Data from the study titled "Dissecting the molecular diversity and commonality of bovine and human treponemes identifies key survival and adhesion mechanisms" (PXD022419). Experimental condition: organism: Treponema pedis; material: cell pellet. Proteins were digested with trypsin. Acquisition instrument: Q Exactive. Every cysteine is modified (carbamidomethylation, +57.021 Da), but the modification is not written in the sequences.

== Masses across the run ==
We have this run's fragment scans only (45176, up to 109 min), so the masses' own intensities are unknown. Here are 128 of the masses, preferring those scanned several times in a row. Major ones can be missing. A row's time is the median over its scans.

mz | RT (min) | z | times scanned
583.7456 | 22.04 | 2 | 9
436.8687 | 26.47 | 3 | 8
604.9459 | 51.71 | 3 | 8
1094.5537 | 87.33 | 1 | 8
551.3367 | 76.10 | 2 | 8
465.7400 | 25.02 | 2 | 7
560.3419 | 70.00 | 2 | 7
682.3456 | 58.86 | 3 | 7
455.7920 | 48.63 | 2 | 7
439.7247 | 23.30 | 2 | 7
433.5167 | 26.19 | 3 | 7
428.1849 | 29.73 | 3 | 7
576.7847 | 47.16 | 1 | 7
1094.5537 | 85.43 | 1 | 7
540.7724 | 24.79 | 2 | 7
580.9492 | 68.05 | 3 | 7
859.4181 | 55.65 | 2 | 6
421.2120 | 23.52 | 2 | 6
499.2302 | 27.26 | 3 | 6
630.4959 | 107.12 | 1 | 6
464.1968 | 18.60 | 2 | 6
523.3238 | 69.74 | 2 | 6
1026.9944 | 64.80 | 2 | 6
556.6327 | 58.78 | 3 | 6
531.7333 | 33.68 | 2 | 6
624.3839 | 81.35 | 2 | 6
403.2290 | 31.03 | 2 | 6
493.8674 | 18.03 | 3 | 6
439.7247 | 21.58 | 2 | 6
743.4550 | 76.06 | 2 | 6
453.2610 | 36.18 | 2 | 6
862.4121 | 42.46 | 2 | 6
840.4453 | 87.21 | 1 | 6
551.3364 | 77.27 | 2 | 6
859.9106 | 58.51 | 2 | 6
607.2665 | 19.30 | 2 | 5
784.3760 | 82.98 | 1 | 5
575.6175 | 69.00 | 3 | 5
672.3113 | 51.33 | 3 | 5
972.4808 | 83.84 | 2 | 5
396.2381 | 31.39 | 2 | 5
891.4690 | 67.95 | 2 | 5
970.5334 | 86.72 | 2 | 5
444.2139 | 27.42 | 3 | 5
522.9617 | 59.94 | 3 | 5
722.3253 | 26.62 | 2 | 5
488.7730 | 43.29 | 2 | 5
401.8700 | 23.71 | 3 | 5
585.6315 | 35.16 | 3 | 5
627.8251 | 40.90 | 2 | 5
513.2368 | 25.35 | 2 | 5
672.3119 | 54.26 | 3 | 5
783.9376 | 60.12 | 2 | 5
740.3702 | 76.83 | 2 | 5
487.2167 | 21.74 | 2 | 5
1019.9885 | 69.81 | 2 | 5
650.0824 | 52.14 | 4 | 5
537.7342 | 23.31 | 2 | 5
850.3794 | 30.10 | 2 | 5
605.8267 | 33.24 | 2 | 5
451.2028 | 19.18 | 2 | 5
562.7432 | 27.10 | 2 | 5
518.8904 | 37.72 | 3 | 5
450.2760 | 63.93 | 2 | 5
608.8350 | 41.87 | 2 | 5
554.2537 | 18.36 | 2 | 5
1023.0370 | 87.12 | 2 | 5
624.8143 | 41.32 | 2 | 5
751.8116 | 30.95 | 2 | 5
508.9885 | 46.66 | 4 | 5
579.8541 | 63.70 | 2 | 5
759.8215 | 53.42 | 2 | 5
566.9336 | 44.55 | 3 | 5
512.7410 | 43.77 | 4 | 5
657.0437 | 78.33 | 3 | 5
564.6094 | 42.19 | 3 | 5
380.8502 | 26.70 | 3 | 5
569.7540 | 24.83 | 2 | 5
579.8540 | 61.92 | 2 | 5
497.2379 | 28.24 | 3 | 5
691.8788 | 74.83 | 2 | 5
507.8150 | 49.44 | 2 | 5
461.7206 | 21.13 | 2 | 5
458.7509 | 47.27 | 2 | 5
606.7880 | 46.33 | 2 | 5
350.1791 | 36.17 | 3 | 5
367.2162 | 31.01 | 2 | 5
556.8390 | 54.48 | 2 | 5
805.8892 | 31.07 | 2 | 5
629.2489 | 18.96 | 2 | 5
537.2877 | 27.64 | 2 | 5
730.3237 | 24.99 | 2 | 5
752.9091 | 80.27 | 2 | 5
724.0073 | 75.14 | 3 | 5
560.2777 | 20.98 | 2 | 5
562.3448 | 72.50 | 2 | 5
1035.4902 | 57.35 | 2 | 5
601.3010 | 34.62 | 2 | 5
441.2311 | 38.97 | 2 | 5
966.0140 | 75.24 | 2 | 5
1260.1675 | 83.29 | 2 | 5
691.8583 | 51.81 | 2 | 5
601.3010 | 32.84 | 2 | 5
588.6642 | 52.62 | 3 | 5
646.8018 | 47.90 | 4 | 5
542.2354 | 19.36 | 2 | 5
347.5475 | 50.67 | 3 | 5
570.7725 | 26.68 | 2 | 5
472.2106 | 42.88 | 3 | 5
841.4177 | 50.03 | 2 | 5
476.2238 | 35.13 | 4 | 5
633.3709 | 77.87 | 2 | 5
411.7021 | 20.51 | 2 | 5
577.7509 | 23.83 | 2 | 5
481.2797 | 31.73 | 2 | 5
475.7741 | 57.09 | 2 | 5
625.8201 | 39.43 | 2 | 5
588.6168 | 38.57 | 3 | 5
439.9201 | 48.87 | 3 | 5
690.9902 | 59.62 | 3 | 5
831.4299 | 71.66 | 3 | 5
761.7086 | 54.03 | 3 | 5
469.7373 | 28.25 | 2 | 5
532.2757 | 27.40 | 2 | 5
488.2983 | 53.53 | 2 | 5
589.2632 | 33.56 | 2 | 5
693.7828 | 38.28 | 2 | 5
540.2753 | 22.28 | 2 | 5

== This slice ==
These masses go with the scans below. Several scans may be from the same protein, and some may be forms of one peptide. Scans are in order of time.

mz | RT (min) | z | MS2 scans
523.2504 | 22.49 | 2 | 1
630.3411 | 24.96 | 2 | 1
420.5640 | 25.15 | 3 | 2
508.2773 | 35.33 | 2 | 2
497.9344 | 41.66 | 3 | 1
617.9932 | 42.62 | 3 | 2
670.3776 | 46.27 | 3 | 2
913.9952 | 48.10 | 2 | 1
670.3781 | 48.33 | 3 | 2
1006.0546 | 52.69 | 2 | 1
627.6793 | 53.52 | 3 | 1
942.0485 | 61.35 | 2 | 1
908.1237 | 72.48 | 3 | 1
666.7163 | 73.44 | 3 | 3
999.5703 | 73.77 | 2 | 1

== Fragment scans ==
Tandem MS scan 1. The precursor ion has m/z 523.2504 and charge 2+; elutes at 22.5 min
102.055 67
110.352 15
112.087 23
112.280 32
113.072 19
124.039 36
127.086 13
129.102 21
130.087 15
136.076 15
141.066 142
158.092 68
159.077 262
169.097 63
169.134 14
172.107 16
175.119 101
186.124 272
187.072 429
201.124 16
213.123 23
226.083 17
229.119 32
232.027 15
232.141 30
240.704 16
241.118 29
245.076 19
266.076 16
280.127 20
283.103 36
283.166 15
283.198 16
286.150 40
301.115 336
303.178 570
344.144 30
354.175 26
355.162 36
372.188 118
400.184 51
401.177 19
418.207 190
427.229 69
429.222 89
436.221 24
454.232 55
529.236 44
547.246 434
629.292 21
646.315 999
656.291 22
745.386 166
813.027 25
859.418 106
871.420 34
Annotated peaks: 102.055 = Imm-E, 112.087 = Imm-R-NH3, 158.092 = y1-NH3, 159.077 = a2, 175.119 = y1, 187.072 = b2, 201.124 = internal VE-CO, 229.119 = internal VE, 232.141 = y2, 245.076 = internal ED, 283.103 = b3-H2O, 286.150 = y3-NH3, 301.115 = b3, 303.178 = y3, 344.144 = internal VED, 372.188 = a4, 400.184 = b4, 401.177 = y4-NH3, 418.207 = y4, 529.236 = y5-H2O, 547.246 = y5, 629.292 = y6-NH3, 646.315 = y6, 745.386 = y7, 859.418 = y8
Top hit: GENVVEDAGR
Assignment confidence: very strong, 99%
Source protein: Carbamate kinase (arcC, S6A0G4, Treponema pedis)

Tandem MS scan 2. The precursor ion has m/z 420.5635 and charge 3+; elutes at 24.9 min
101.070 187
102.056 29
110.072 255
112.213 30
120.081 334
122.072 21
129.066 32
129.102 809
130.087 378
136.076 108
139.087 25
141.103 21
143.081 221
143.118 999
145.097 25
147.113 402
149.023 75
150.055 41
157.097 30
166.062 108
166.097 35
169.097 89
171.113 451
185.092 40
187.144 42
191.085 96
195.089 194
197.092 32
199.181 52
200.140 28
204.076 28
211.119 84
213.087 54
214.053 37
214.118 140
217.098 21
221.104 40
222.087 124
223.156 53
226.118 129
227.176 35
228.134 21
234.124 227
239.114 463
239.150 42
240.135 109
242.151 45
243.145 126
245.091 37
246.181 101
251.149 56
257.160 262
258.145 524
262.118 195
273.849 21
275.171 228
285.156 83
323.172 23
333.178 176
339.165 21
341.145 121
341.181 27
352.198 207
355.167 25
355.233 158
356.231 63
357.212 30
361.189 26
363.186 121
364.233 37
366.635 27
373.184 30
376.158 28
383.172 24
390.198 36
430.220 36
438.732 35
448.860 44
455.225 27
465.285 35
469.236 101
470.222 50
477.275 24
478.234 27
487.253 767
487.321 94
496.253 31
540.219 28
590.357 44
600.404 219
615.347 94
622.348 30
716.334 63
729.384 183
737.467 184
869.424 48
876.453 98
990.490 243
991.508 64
Annotated peaks: 101.070 = Imm-Q, 120.081 = Imm-F, 129.102 = y1-H2O, 130.087 = y1-NH3, 143.118 = a2, 147.113 = y1, 171.113 = b2, 185.092 = internal PD-CO, 213.087 = internal PD, 214.118 = internal VN, 234.124 = internal NF-CO, 243.145 = internal NK, 257.160 = y2-H2O, 258.145 = y2-NH3, 262.118 = internal NF, 275.171 = y2, 285.156 = internal AVN, 341.145 = internal PDQ, 341.181 = internal KPD, 361.189 = internal VNF, 376.158 = internal NFN, 390.198 = y3, 430.220 = y7-NH3++, 438.732 = y7++, 455.225 = internal NKPD, 469.236 = y4-H2O, 470.222 = y4-NH3, 487.253 = y4, 615.347 = y5, 729.384 = y6, 876.453 = y7, 990.490 = y8
Top hit: VAVNFNKPDQK
Assignment confidence: very strong, 99%
Source protein: Carbamate kinase (arcC, S6A0G4, Treponema pedis)
Apparently also in the isolation window: THIIQVK, 2+, precursor 419.76. Ions: 239.114 = b2, 246.181 = y2, 352.198 = b3, 465.285 = b4, 487.321 = y4, 600.404 = y5, 737.467 = y6

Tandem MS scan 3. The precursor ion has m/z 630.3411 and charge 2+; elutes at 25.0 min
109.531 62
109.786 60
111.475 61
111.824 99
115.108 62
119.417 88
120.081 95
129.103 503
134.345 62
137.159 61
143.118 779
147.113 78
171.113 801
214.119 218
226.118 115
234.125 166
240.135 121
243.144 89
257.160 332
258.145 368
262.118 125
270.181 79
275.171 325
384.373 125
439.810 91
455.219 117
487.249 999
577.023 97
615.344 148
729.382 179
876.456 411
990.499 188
Same neutral mass as scan 2, in a different charge state and at about the same time. Recurring here: that scan's b2, y1, y2, y4, y5, y6, y7 and y8.
Annotated peaks: 120.081 = Imm-F, 129.103 = y1-H2O, 143.118 = a2, 147.113 = y1, 171.113 = b2, 214.119 = internal VN, 234.125 = internal NF-CO, 243.144 = internal NK, 257.160 = y2-H2O, 258.145 = y2-NH3, 262.118 = internal NF, 270.181 = b3, 275.171 = y2, 487.249 = y4, 615.344 = y5, 729.382 = y6, 876.456 = y7, 990.499 = y8
Top hit: VAVNFNKPDQK
Assignment confidence: very strong, 99%
Source protein: Carbamate kinase (arcC, S6A0G4, Treponema pedis)

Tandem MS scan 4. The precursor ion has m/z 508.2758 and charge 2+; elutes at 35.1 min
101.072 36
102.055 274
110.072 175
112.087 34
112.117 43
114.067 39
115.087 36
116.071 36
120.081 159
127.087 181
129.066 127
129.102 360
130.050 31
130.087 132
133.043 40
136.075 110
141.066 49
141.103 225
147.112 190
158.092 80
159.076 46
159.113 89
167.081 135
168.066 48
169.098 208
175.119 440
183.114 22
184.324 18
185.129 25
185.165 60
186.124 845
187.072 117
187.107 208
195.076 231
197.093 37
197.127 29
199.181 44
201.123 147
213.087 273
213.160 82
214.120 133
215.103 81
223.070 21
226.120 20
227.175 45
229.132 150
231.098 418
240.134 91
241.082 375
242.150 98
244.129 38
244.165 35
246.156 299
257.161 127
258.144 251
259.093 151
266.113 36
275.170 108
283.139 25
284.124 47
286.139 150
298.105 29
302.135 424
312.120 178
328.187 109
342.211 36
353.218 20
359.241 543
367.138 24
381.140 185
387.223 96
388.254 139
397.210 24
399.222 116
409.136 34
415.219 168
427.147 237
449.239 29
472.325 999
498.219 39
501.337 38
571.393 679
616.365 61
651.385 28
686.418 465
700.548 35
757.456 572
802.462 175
Annotated peaks: 102.055 = a1, 112.087 = Imm-R-NH3, 158.092 = y1-NH3, 159.076 = internal AD-CO, 175.119 = y1, 185.129 = internal IA, 185.165 = internal VL-CO, 187.072 = internal AD, 187.107 = internal DV-CO, 199.181 = internal LI-CO, 213.160 = internal VL, 215.103 = internal DV, 227.175 = internal LI, 229.132 = y2-NH3, 231.098 = a2, 241.082 = b2-H2O, 246.156 = y2, 259.093 = b2, 286.139 = internal ADV, 302.135 = a3, 312.120 = b3-H2O, 328.187 = internal DVL, 342.211 = y3-NH3, 359.241 = y3, 399.222 = internal ADVL, 427.147 = b4-H2O, 472.325 = y4, 571.393 = y5, 686.418 = y6, 757.456 = y7
Top hit: EEADVLIAR
Assignment confidence: very strong, 99%
Source protein: Carbamate kinase (arcC, S6A0G4, Treponema pedis)

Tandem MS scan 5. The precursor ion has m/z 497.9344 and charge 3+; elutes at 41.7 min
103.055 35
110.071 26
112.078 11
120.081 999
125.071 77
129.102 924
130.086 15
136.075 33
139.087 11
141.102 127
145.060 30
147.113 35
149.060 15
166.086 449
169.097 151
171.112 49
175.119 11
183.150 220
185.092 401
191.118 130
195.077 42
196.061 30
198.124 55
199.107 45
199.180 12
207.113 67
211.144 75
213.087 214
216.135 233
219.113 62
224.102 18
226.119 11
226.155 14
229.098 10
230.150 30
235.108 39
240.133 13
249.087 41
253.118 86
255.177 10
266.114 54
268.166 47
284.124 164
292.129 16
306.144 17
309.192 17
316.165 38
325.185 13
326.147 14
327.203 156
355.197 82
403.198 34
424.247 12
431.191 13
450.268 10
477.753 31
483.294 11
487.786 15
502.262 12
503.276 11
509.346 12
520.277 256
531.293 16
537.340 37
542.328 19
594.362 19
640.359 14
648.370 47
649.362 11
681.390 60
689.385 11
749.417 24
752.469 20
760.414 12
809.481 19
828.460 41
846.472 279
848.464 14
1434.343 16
Annotated peaks: 120.081 = Imm-F, 141.102 = internal PA-CO, 145.060 = internal GS, 166.086 = y1, 169.097 = internal PA, 171.112 = internal IG, 183.150 = internal PI-CO, 185.092 = a2, 191.118 = internal AF-CO, 195.077 = b2-H2O, 198.124 = internal SK-H2O, 199.107 = internal PT, 211.144 = internal PI, 213.087 = b2, 216.135 = internal SK, 219.113 = internal AF, 226.155 = internal KP, 230.150 = internal TK, 235.108 = y2-H2O, 253.118 = y2, 266.114 = b3-H2O, 268.166 = internal PIG, 284.124 = b3, 292.129 = y3-H2O, 306.144 = internal AFS, 309.192 = internal KPT-H2O, 316.165 = internal PAF, 327.203 = internal KPT, 355.197 = internal PIGS, 403.198 = a4, 431.191 = b4, 477.753 = b9-H2O++, 487.786 = y9++, 502.262 = y5-H2O, 520.277 = y5, 531.293 = internal PAFSK, 537.340 = internal PTKPI, 594.362 = internal PTKPIG, 640.359 = y12++, 648.370 = y6, 749.417 = y7, 828.460 = y8-H2O, 846.472 = y8
Top hit: DPAFSKPTKPIGSF
Assignment confidence: very strong, 99%
Source protein: Carbamate kinase (arcC, S6A0G4, Treponema pedis)

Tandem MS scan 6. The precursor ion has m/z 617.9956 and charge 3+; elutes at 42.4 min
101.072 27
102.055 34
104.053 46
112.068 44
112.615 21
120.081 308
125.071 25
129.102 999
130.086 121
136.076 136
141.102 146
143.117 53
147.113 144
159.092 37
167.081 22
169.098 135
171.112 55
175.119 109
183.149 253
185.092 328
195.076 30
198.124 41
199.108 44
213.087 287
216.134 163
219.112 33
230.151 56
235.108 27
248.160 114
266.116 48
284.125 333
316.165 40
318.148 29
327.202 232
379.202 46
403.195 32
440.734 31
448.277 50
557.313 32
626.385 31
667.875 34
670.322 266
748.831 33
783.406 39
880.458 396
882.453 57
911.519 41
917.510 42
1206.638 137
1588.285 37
Against scan 5, this peptide measures about 360.18 Da heavier. The peaks in common include scan 5's b2 and b3. Shifted by that mass, divided by the ion's charge: that scan's y5 to 880.458 (y8 here), y9++ to 667.875 (y12++ here).
Annotated peaks: 104.053 = Imm-M, 120.081 = Imm-F, 129.102 = y1-H2O, 130.086 = y1-NH3, 141.102 = internal PA-CO, 143.117 = internal IG-CO, 147.113 = y1, 169.098 = internal PA, 171.112 = internal IG, 185.092 = a2, 195.076 = b2-H2O, 198.124 = internal SK-H2O, 199.108 = internal PT, 213.087 = b2, 216.134 = internal SK, 219.112 = internal AF, 230.151 = y2-H2O, 235.108 = internal FS, 248.160 = y2, 266.116 = b3-H2O, 284.125 = b3, 316.165 = internal PAF, 327.202 = internal KPT, 379.202 = y3, 403.195 = internal PAFS, 440.734 = y8++, 667.875 = y12++, 670.322 = y6, 783.406 = y7, 880.458 = y8
Top hit: DPAFSKPTKPIGSFMTK
Assignment confidence: very strong, 99%
Source protein: Carbamate kinase (arcC, S6A0G4, Treponema pedis)

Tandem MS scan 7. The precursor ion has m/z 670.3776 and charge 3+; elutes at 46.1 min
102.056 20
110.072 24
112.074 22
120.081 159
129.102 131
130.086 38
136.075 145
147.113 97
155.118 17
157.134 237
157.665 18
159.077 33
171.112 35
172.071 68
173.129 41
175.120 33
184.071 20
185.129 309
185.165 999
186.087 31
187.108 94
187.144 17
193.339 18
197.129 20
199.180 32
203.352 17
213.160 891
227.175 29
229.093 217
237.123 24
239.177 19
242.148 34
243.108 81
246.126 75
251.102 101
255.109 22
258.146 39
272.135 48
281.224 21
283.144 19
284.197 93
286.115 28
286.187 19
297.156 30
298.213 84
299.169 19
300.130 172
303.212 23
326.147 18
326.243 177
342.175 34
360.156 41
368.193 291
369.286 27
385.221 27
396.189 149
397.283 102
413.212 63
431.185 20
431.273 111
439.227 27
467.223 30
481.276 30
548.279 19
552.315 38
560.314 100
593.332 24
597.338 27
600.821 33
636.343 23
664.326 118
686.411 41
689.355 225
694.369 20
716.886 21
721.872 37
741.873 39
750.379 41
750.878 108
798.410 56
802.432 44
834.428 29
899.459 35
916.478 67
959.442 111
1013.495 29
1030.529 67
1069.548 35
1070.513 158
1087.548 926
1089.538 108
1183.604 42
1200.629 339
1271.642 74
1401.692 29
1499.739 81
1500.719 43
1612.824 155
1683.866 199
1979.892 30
Annotated peaks: 102.056 = Imm-E, 129.102 = y1-H2O, 130.086 = y1-NH3, 147.113 = y1, 157.134 = internal IA-CO, 171.112 = internal LG, 172.071 = internal GN, 185.129 = internal IA, 185.165 = a2, 186.087 = internal NA, 213.160 = b2, 229.093 = internal NN, 242.148 = internal ALG, 243.108 = internal GNA, 284.197 = internal VIA, 286.115 = internal GNN, 286.187 = y2-NH3, 298.213 = internal IAL, 299.169 = internal NAL, 300.130 = internal GGNA, 303.212 = y2, 326.243 = b3, 342.175 = internal NNL, 369.286 = a4, 397.283 = b4, 431.273 = y3, 560.314 = y4, 600.821 = y10++, 636.343 = y11++, 689.355 = y5, 721.872 = y13++, 741.873 = y14-NH3++, 750.379 = y14++, 798.410 = y15-NH3++, 802.432 = y6, 899.459 = y7-NH3, 916.478 = y7, 1013.495 = y8-NH3, 1030.529 = y8, 1069.548 = y9-H2O, 1070.513 = y9-NH3, 1087.548 = y9, 1183.604 = y10-NH3, 1200.629 = y10, 1499.739 = y14, 1612.824 = y15, 1683.866 = y16
Top hit: IVIALGGNALGNNLEEQRK
Assignment confidence: very strong, 99%
Source protein: Carbamate kinase (arcC, S6A0G4, Treponema pedis)

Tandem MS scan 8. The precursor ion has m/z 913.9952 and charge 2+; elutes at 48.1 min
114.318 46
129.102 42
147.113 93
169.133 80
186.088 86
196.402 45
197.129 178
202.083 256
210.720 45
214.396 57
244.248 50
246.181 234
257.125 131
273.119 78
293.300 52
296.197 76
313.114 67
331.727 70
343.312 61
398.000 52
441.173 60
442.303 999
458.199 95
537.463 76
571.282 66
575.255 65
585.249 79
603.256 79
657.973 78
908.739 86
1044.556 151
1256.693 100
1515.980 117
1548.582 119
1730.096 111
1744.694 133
Annotated peaks: 129.102 = y1-H2O, 147.113 = y1, 169.133 = internal PV-CO, 186.088 = internal NA, 197.129 = internal PV, 202.083 = b2, 246.181 = y2, 257.125 = internal AGQ, 273.119 = b3, 296.197 = internal PVV, 313.114 = b4-NH3, 441.173 = b5-NH3, 442.303 = y4, 458.199 = b5, 571.282 = b6, 1044.556 = y11, 1256.693 = y13
Top hit: SNAGQIVITCGGGGIPVVK
Assignment confidence: strong, 90%
Source protein: Carbamate kinase (arcC, S6A0G4, Treponema pedis)

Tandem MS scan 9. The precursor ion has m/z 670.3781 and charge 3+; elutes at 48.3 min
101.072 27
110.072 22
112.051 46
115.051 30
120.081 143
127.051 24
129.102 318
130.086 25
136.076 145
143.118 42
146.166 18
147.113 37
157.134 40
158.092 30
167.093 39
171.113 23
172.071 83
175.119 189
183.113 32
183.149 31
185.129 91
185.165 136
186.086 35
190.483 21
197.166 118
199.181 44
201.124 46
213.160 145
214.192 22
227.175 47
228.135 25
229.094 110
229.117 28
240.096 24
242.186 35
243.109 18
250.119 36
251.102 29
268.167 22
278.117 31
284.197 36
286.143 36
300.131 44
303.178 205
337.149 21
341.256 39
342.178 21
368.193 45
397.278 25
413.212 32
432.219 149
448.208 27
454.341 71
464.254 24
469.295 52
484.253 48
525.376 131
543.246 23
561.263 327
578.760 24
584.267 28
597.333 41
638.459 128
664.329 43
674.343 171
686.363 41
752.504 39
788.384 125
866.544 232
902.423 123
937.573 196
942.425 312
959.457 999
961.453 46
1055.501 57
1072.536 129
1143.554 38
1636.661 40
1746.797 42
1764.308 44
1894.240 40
Annotated peaks: 101.072 = Imm-Q, 115.051 = internal GG, 143.118 = internal LG-CO, 157.134 = internal IA-CO, 158.092 = y1-NH3, 171.113 = internal LG, 172.071 = internal GN, 175.119 = y1, 185.129 = internal IA, 185.165 = internal IV-CO, 186.086 = internal NA, 213.160 = internal IV, 214.192 = a2, 228.135 = internal NL, 229.094 = internal NN, 242.186 = b2, 243.109 = internal GNA, 284.197 = internal VIA, 300.131 = internal GGNA, 303.178 = y2, 341.256 = b3, 342.178 = internal NNL, 397.278 = internal IVIA, 432.219 = y3, 454.341 = b4, 469.295 = b10++, 525.376 = b5, 543.246 = y4-H2O, 561.263 = y4, 638.459 = b6, 674.343 = y5, 752.504 = b8, 788.384 = y6, 866.544 = b9, 902.423 = y7, 937.573 = b10, 942.425 = y8-NH3, 959.457 = y8, 1055.501 = y9-NH3, 1072.536 = y9
Top hit: KIVIALGGNALGNNLEEQR
Assignment confidence: very strong, 99%
Source protein: Carbamate kinase (arcC, S6A0G4, Treponema pedis)

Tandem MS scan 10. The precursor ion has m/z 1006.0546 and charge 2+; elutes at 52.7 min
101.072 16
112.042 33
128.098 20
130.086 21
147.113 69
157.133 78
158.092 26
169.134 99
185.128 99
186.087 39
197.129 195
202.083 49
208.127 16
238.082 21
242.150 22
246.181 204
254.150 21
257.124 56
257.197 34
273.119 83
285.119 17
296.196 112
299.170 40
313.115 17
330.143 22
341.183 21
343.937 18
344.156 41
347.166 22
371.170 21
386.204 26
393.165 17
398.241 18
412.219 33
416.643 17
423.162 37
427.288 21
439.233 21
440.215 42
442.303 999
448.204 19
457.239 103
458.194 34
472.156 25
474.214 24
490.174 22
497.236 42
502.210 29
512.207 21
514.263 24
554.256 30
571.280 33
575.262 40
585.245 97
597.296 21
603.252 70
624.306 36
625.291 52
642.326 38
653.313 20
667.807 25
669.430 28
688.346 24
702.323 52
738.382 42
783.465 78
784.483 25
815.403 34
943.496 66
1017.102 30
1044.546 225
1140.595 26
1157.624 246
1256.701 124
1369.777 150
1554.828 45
Against scan 8, the neutral mass is about 184.12 Da heavier. The peaks in common include that scan's y1, y2, y4, y11 and y13. Shifted by that mass: scan 8's b2 to 386.204 (b4 here), b3 to 457.239 (b5 here), b5 to 642.326 (b7 here).
Annotated peaks: 101.072 = Imm-Q, 130.086 = y1-NH3, 147.113 = y1, 157.133 = a2, 158.092 = internal NA-CO, 169.134 = internal PV-CO, 185.128 = b2, 186.087 = internal NA, 197.129 = internal PV, 202.083 = internal SN, 242.150 = internal QI, 246.181 = y2, 254.150 = b3-H2O, 257.124 = internal AGQ, 273.119 = internal SNA, 296.196 = internal PVV, 299.170 = internal GQI, 330.143 = internal SNAG, 386.204 = b4, 398.241 = internal GQIV, 427.288 = internal IVIT, 439.233 = b5-H2O, 440.215 = b5-NH3, 442.303 = y4, 457.239 = b5, 497.236 = b6-NH3, 514.263 = b6, 624.306 = b7-H2O, 625.291 = b7-NH3, 642.326 = b7, 669.430 = y7, 738.382 = b8-NH3, 783.465 = y9, 943.496 = y10, 1044.546 = y11, 1140.595 = y12-NH3, 1157.624 = y12, 1256.701 = y13, 1369.777 = y14
Top hit: ALSNAGQIVITCGGGGIPVVK
Assignment confidence: very strong, 99%
Source protein: Carbamate kinase (arcC, S6A0G4, Treponema pedis)

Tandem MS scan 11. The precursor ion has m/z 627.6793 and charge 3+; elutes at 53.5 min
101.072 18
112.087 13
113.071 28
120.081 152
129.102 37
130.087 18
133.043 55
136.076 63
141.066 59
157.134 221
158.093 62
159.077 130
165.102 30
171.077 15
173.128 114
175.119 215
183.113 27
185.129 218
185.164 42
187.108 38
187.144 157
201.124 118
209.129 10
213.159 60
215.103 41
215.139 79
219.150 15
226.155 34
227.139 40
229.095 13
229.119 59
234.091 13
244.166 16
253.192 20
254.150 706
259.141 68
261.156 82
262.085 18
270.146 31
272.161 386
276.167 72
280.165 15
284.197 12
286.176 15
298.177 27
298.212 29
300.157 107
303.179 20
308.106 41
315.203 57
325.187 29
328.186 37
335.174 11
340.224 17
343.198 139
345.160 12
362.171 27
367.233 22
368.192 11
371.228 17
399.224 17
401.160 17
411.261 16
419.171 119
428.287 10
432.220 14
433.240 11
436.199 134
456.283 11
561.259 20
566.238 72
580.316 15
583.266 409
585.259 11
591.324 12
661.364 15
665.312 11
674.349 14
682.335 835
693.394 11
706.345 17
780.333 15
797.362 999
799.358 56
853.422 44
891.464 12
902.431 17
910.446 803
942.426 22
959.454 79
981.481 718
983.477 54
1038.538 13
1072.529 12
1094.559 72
Relative to scan 7, this peptide measures about 128.09 Da lighter. Shared peaks include that scan's b2. Moved by the same mass: scan 7's y2 to 175.119 (y1 here), y3 to 303.179 (y2 here), y4 to 432.220 (y3 here), y5 to 561.259 (y4 here), y6 to 674.349 (y5 here).
Annotated peaks: 101.072 = Imm-Q, 112.087 = Imm-R-NH3, 158.093 = y1-NH3, 175.119 = y1, 185.164 = a2, 213.159 = b2, 303.179 = y2, 432.220 = y3, 561.259 = y4, 674.349 = y5, 902.431 = y7, 942.426 = y8-NH3, 959.454 = y8, 1072.529 = y9
Top hit: IVIALGGNALGNNLEEQR
Assignment confidence: strong, 90%
Source protein: Carbamate kinase (arcC, S6A0G4, Treponema pedis)
Apparently also in the isolation window: ASLALDVFCTR, 2+, precursor 626.82. Ions: 159.077 = b2, 272.161 = b3, 276.167 = y2, 343.198 = b4, 436.199 = y3, 456.283 = b5, 583.266 = y4, 682.335 = y5, 797.362 = y6, 910.446 = y7, 981.481 = y8, 1094.559 = y9

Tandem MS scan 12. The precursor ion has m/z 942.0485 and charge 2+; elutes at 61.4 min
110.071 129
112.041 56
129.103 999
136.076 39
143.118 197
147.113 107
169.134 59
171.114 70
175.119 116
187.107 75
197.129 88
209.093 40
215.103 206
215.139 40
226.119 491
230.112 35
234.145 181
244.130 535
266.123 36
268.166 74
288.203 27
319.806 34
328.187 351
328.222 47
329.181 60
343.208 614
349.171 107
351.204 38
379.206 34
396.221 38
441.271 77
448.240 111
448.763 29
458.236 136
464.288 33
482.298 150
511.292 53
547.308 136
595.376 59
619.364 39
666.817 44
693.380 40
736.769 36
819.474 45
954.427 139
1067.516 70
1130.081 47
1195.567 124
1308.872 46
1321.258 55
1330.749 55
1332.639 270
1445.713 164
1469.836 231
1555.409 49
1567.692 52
Annotated peaks: 129.103 = y1-H2O, 143.118 = a2, 147.113 = y1, 171.114 = b2, 234.145 = y2, 349.171 = y3, 396.221 = b4-H2O, 448.240 = y4, 511.292 = b5, 547.308 = y5, 619.364 = b12++
Top hit: GIDKPVATLITQVVVDSK
Assignment confidence: very strong, 99%
Source protein: Carbamate kinase (arcC, S6A0G4, Treponema pedis)

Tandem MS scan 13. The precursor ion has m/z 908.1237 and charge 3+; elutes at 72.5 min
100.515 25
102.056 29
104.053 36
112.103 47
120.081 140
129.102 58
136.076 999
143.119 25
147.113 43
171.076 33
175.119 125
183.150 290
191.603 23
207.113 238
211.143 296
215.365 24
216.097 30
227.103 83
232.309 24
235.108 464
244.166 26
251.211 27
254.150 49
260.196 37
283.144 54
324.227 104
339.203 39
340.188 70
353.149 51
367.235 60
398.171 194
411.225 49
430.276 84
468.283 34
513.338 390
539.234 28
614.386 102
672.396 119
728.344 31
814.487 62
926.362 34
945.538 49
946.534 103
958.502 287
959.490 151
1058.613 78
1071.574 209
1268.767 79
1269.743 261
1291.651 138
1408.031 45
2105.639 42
Annotated peaks: 102.056 = Imm-E, 104.053 = Imm-M, 136.076 = Imm-Y, 171.076 = b2-H2O, 175.119 = y1, 340.188 = internal PEL, 411.225 = internal PELA, 430.276 = y4, 672.396 = y6, 728.344 = b7, 958.502 = y9, 1071.574 = y10, 1291.651 = y12
Top hit: TSEPELAVSVAMSQGYIGNDLEAALR via the M+1 peak
Assignment confidence: strong, 90%
Source protein: Carbamate kinase (arcC, S6A0G4, Treponema pedis)

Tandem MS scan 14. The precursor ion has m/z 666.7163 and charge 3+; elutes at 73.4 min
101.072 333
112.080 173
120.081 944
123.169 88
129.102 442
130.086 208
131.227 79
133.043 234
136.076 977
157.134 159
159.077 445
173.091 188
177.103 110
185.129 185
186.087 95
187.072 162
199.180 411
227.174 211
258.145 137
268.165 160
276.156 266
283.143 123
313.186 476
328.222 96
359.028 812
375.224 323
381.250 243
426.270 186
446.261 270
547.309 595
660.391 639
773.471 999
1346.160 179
Annotated peaks: 101.072 = Imm-Q, 129.102 = y1-H2O, 130.086 = y1-NH3, 133.043 = Imm-C(cam), 157.134 = a2, 159.077 = internal AD-CO, 173.091 = internal TA, 185.129 = b2, 186.087 = internal NA, 187.072 = internal AD, 199.180 = internal LL-CO, 227.174 = internal LL, 258.145 = y2-H2O, 276.156 = y2, 313.186 = b3, 328.222 = internal ILT, 375.224 = y3, 426.270 = b4, 446.261 = y4, 547.309 = y5, 660.391 = y6, 773.471 = y7
Top hit: LAQLLNADCLIILTAVEK
Assignment confidence: very strong, 99%
Source protein: Carbamate kinase (arcC, S6A0G4, Treponema pedis)

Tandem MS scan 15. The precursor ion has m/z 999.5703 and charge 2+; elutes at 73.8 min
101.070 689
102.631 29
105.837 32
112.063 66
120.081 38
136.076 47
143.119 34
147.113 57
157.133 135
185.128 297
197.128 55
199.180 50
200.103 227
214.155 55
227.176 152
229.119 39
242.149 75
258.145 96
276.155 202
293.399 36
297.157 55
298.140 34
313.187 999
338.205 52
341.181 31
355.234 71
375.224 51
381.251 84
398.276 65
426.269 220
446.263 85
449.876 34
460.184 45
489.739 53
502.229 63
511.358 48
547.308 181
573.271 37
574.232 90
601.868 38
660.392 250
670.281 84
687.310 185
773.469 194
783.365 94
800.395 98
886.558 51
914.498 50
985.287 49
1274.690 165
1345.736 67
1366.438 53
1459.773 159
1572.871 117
Same neutral mass as scan 14, at another charge and at about the same time. Recurring here: scan 14's b3, b4, y2, y3, y4, y5, y6 and y7.
Annotated peaks: 101.070 = Imm-Q, 147.113 = y1, 157.133 = a2, 185.128 = b2, 199.180 = internal LL-CO, 200.103 = internal AQ, 214.155 = internal QL-CO, 227.176 = internal LL, 229.119 = internal VE, 242.149 = internal QL, 258.145 = y2-H2O, 276.155 = y2, 313.187 = b3, 355.234 = internal QLL, 375.224 = y3, 398.276 = a4, 426.269 = b4, 446.263 = y4, 460.184 = internal ADCL, 502.229 = internal DCLI, 547.308 = y5, 660.392 = y6, 773.469 = y7, 886.558 = y8, 1274.690 = y11, 1345.736 = y12, 1459.773 = y13, 1572.871 = y14
Top hit: LAQLLNADCLIILTAVEK
Assignment confidence: very strong, 99%
Source protein: Carbamate kinase (arcC, S6A0G4, Treponema pedis)

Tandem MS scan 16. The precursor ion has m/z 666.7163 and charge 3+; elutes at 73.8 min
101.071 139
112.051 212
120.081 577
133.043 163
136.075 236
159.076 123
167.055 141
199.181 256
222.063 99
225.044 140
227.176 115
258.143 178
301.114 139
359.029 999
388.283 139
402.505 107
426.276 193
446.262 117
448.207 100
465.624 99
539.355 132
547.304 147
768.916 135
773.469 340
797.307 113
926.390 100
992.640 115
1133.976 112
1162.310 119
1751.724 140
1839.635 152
Same precursor as scan 14 and at about the same time. Shared peaks include scan 14's b4, y4, y5 and y7.
Annotated peaks: 101.071 = Imm-Q, 133.043 = Imm-C(cam), 258.143 = y2-H2O, 426.276 = b4, 446.262 = y4, 539.355 = b5, 547.304 = y5, 773.469 = y7
Top hit: LAQLLNADCLIILTAVEK
Assignment confidence: strong, 90%
Source protein: Carbamate kinase (arcC, S6A0G4, Treponema pedis)

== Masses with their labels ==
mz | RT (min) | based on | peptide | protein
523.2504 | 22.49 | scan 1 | GENVVEDAGR | arcC
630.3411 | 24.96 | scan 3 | VAVNFNKPDQK | arcC
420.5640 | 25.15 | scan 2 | VAVNFNKPDQK | arcC
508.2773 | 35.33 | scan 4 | EEADVLIAR | arcC
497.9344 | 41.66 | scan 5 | DPAFSKPTKPIGSF | arcC
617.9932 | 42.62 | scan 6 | DPAFSKPTKPIGSFMTK | arcC
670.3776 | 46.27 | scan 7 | IVIALGGNALGNNLEEQRK | arcC
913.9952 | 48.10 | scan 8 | SNAGQIVITCGGGGIPVVK | arcC
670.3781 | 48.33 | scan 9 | KIVIALGGNALGNNLEEQR | arcC
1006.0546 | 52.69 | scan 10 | ALSNAGQIVITCGGGGIPVVK | arcC
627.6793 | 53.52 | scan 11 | IVIALGGNALGNNLEEQR | arcC
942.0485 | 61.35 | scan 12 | GIDKPVATLITQVVVDSK | arcC
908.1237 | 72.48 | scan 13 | TSEPELAVSVAMSQGYIGNDLEAALR via the M+1 peak | arcC
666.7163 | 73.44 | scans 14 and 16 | LAQLLNADCLIILTAVEK | arcC
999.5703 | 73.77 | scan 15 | LAQLLNADCLIILTAVEK | arcC

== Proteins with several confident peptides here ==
- Scans 1, 2, 3, 4, 5, 6, 7, 8, 9, 10, 11, 12, 13, 14, 15 and 16: 13 peptides of Carbamate kinase (arcC, S6A0G4, Treponema pedis). These scans cover residues 4-23, 69-94, 101-154, 176-196 and 217-245 of its 310 residues.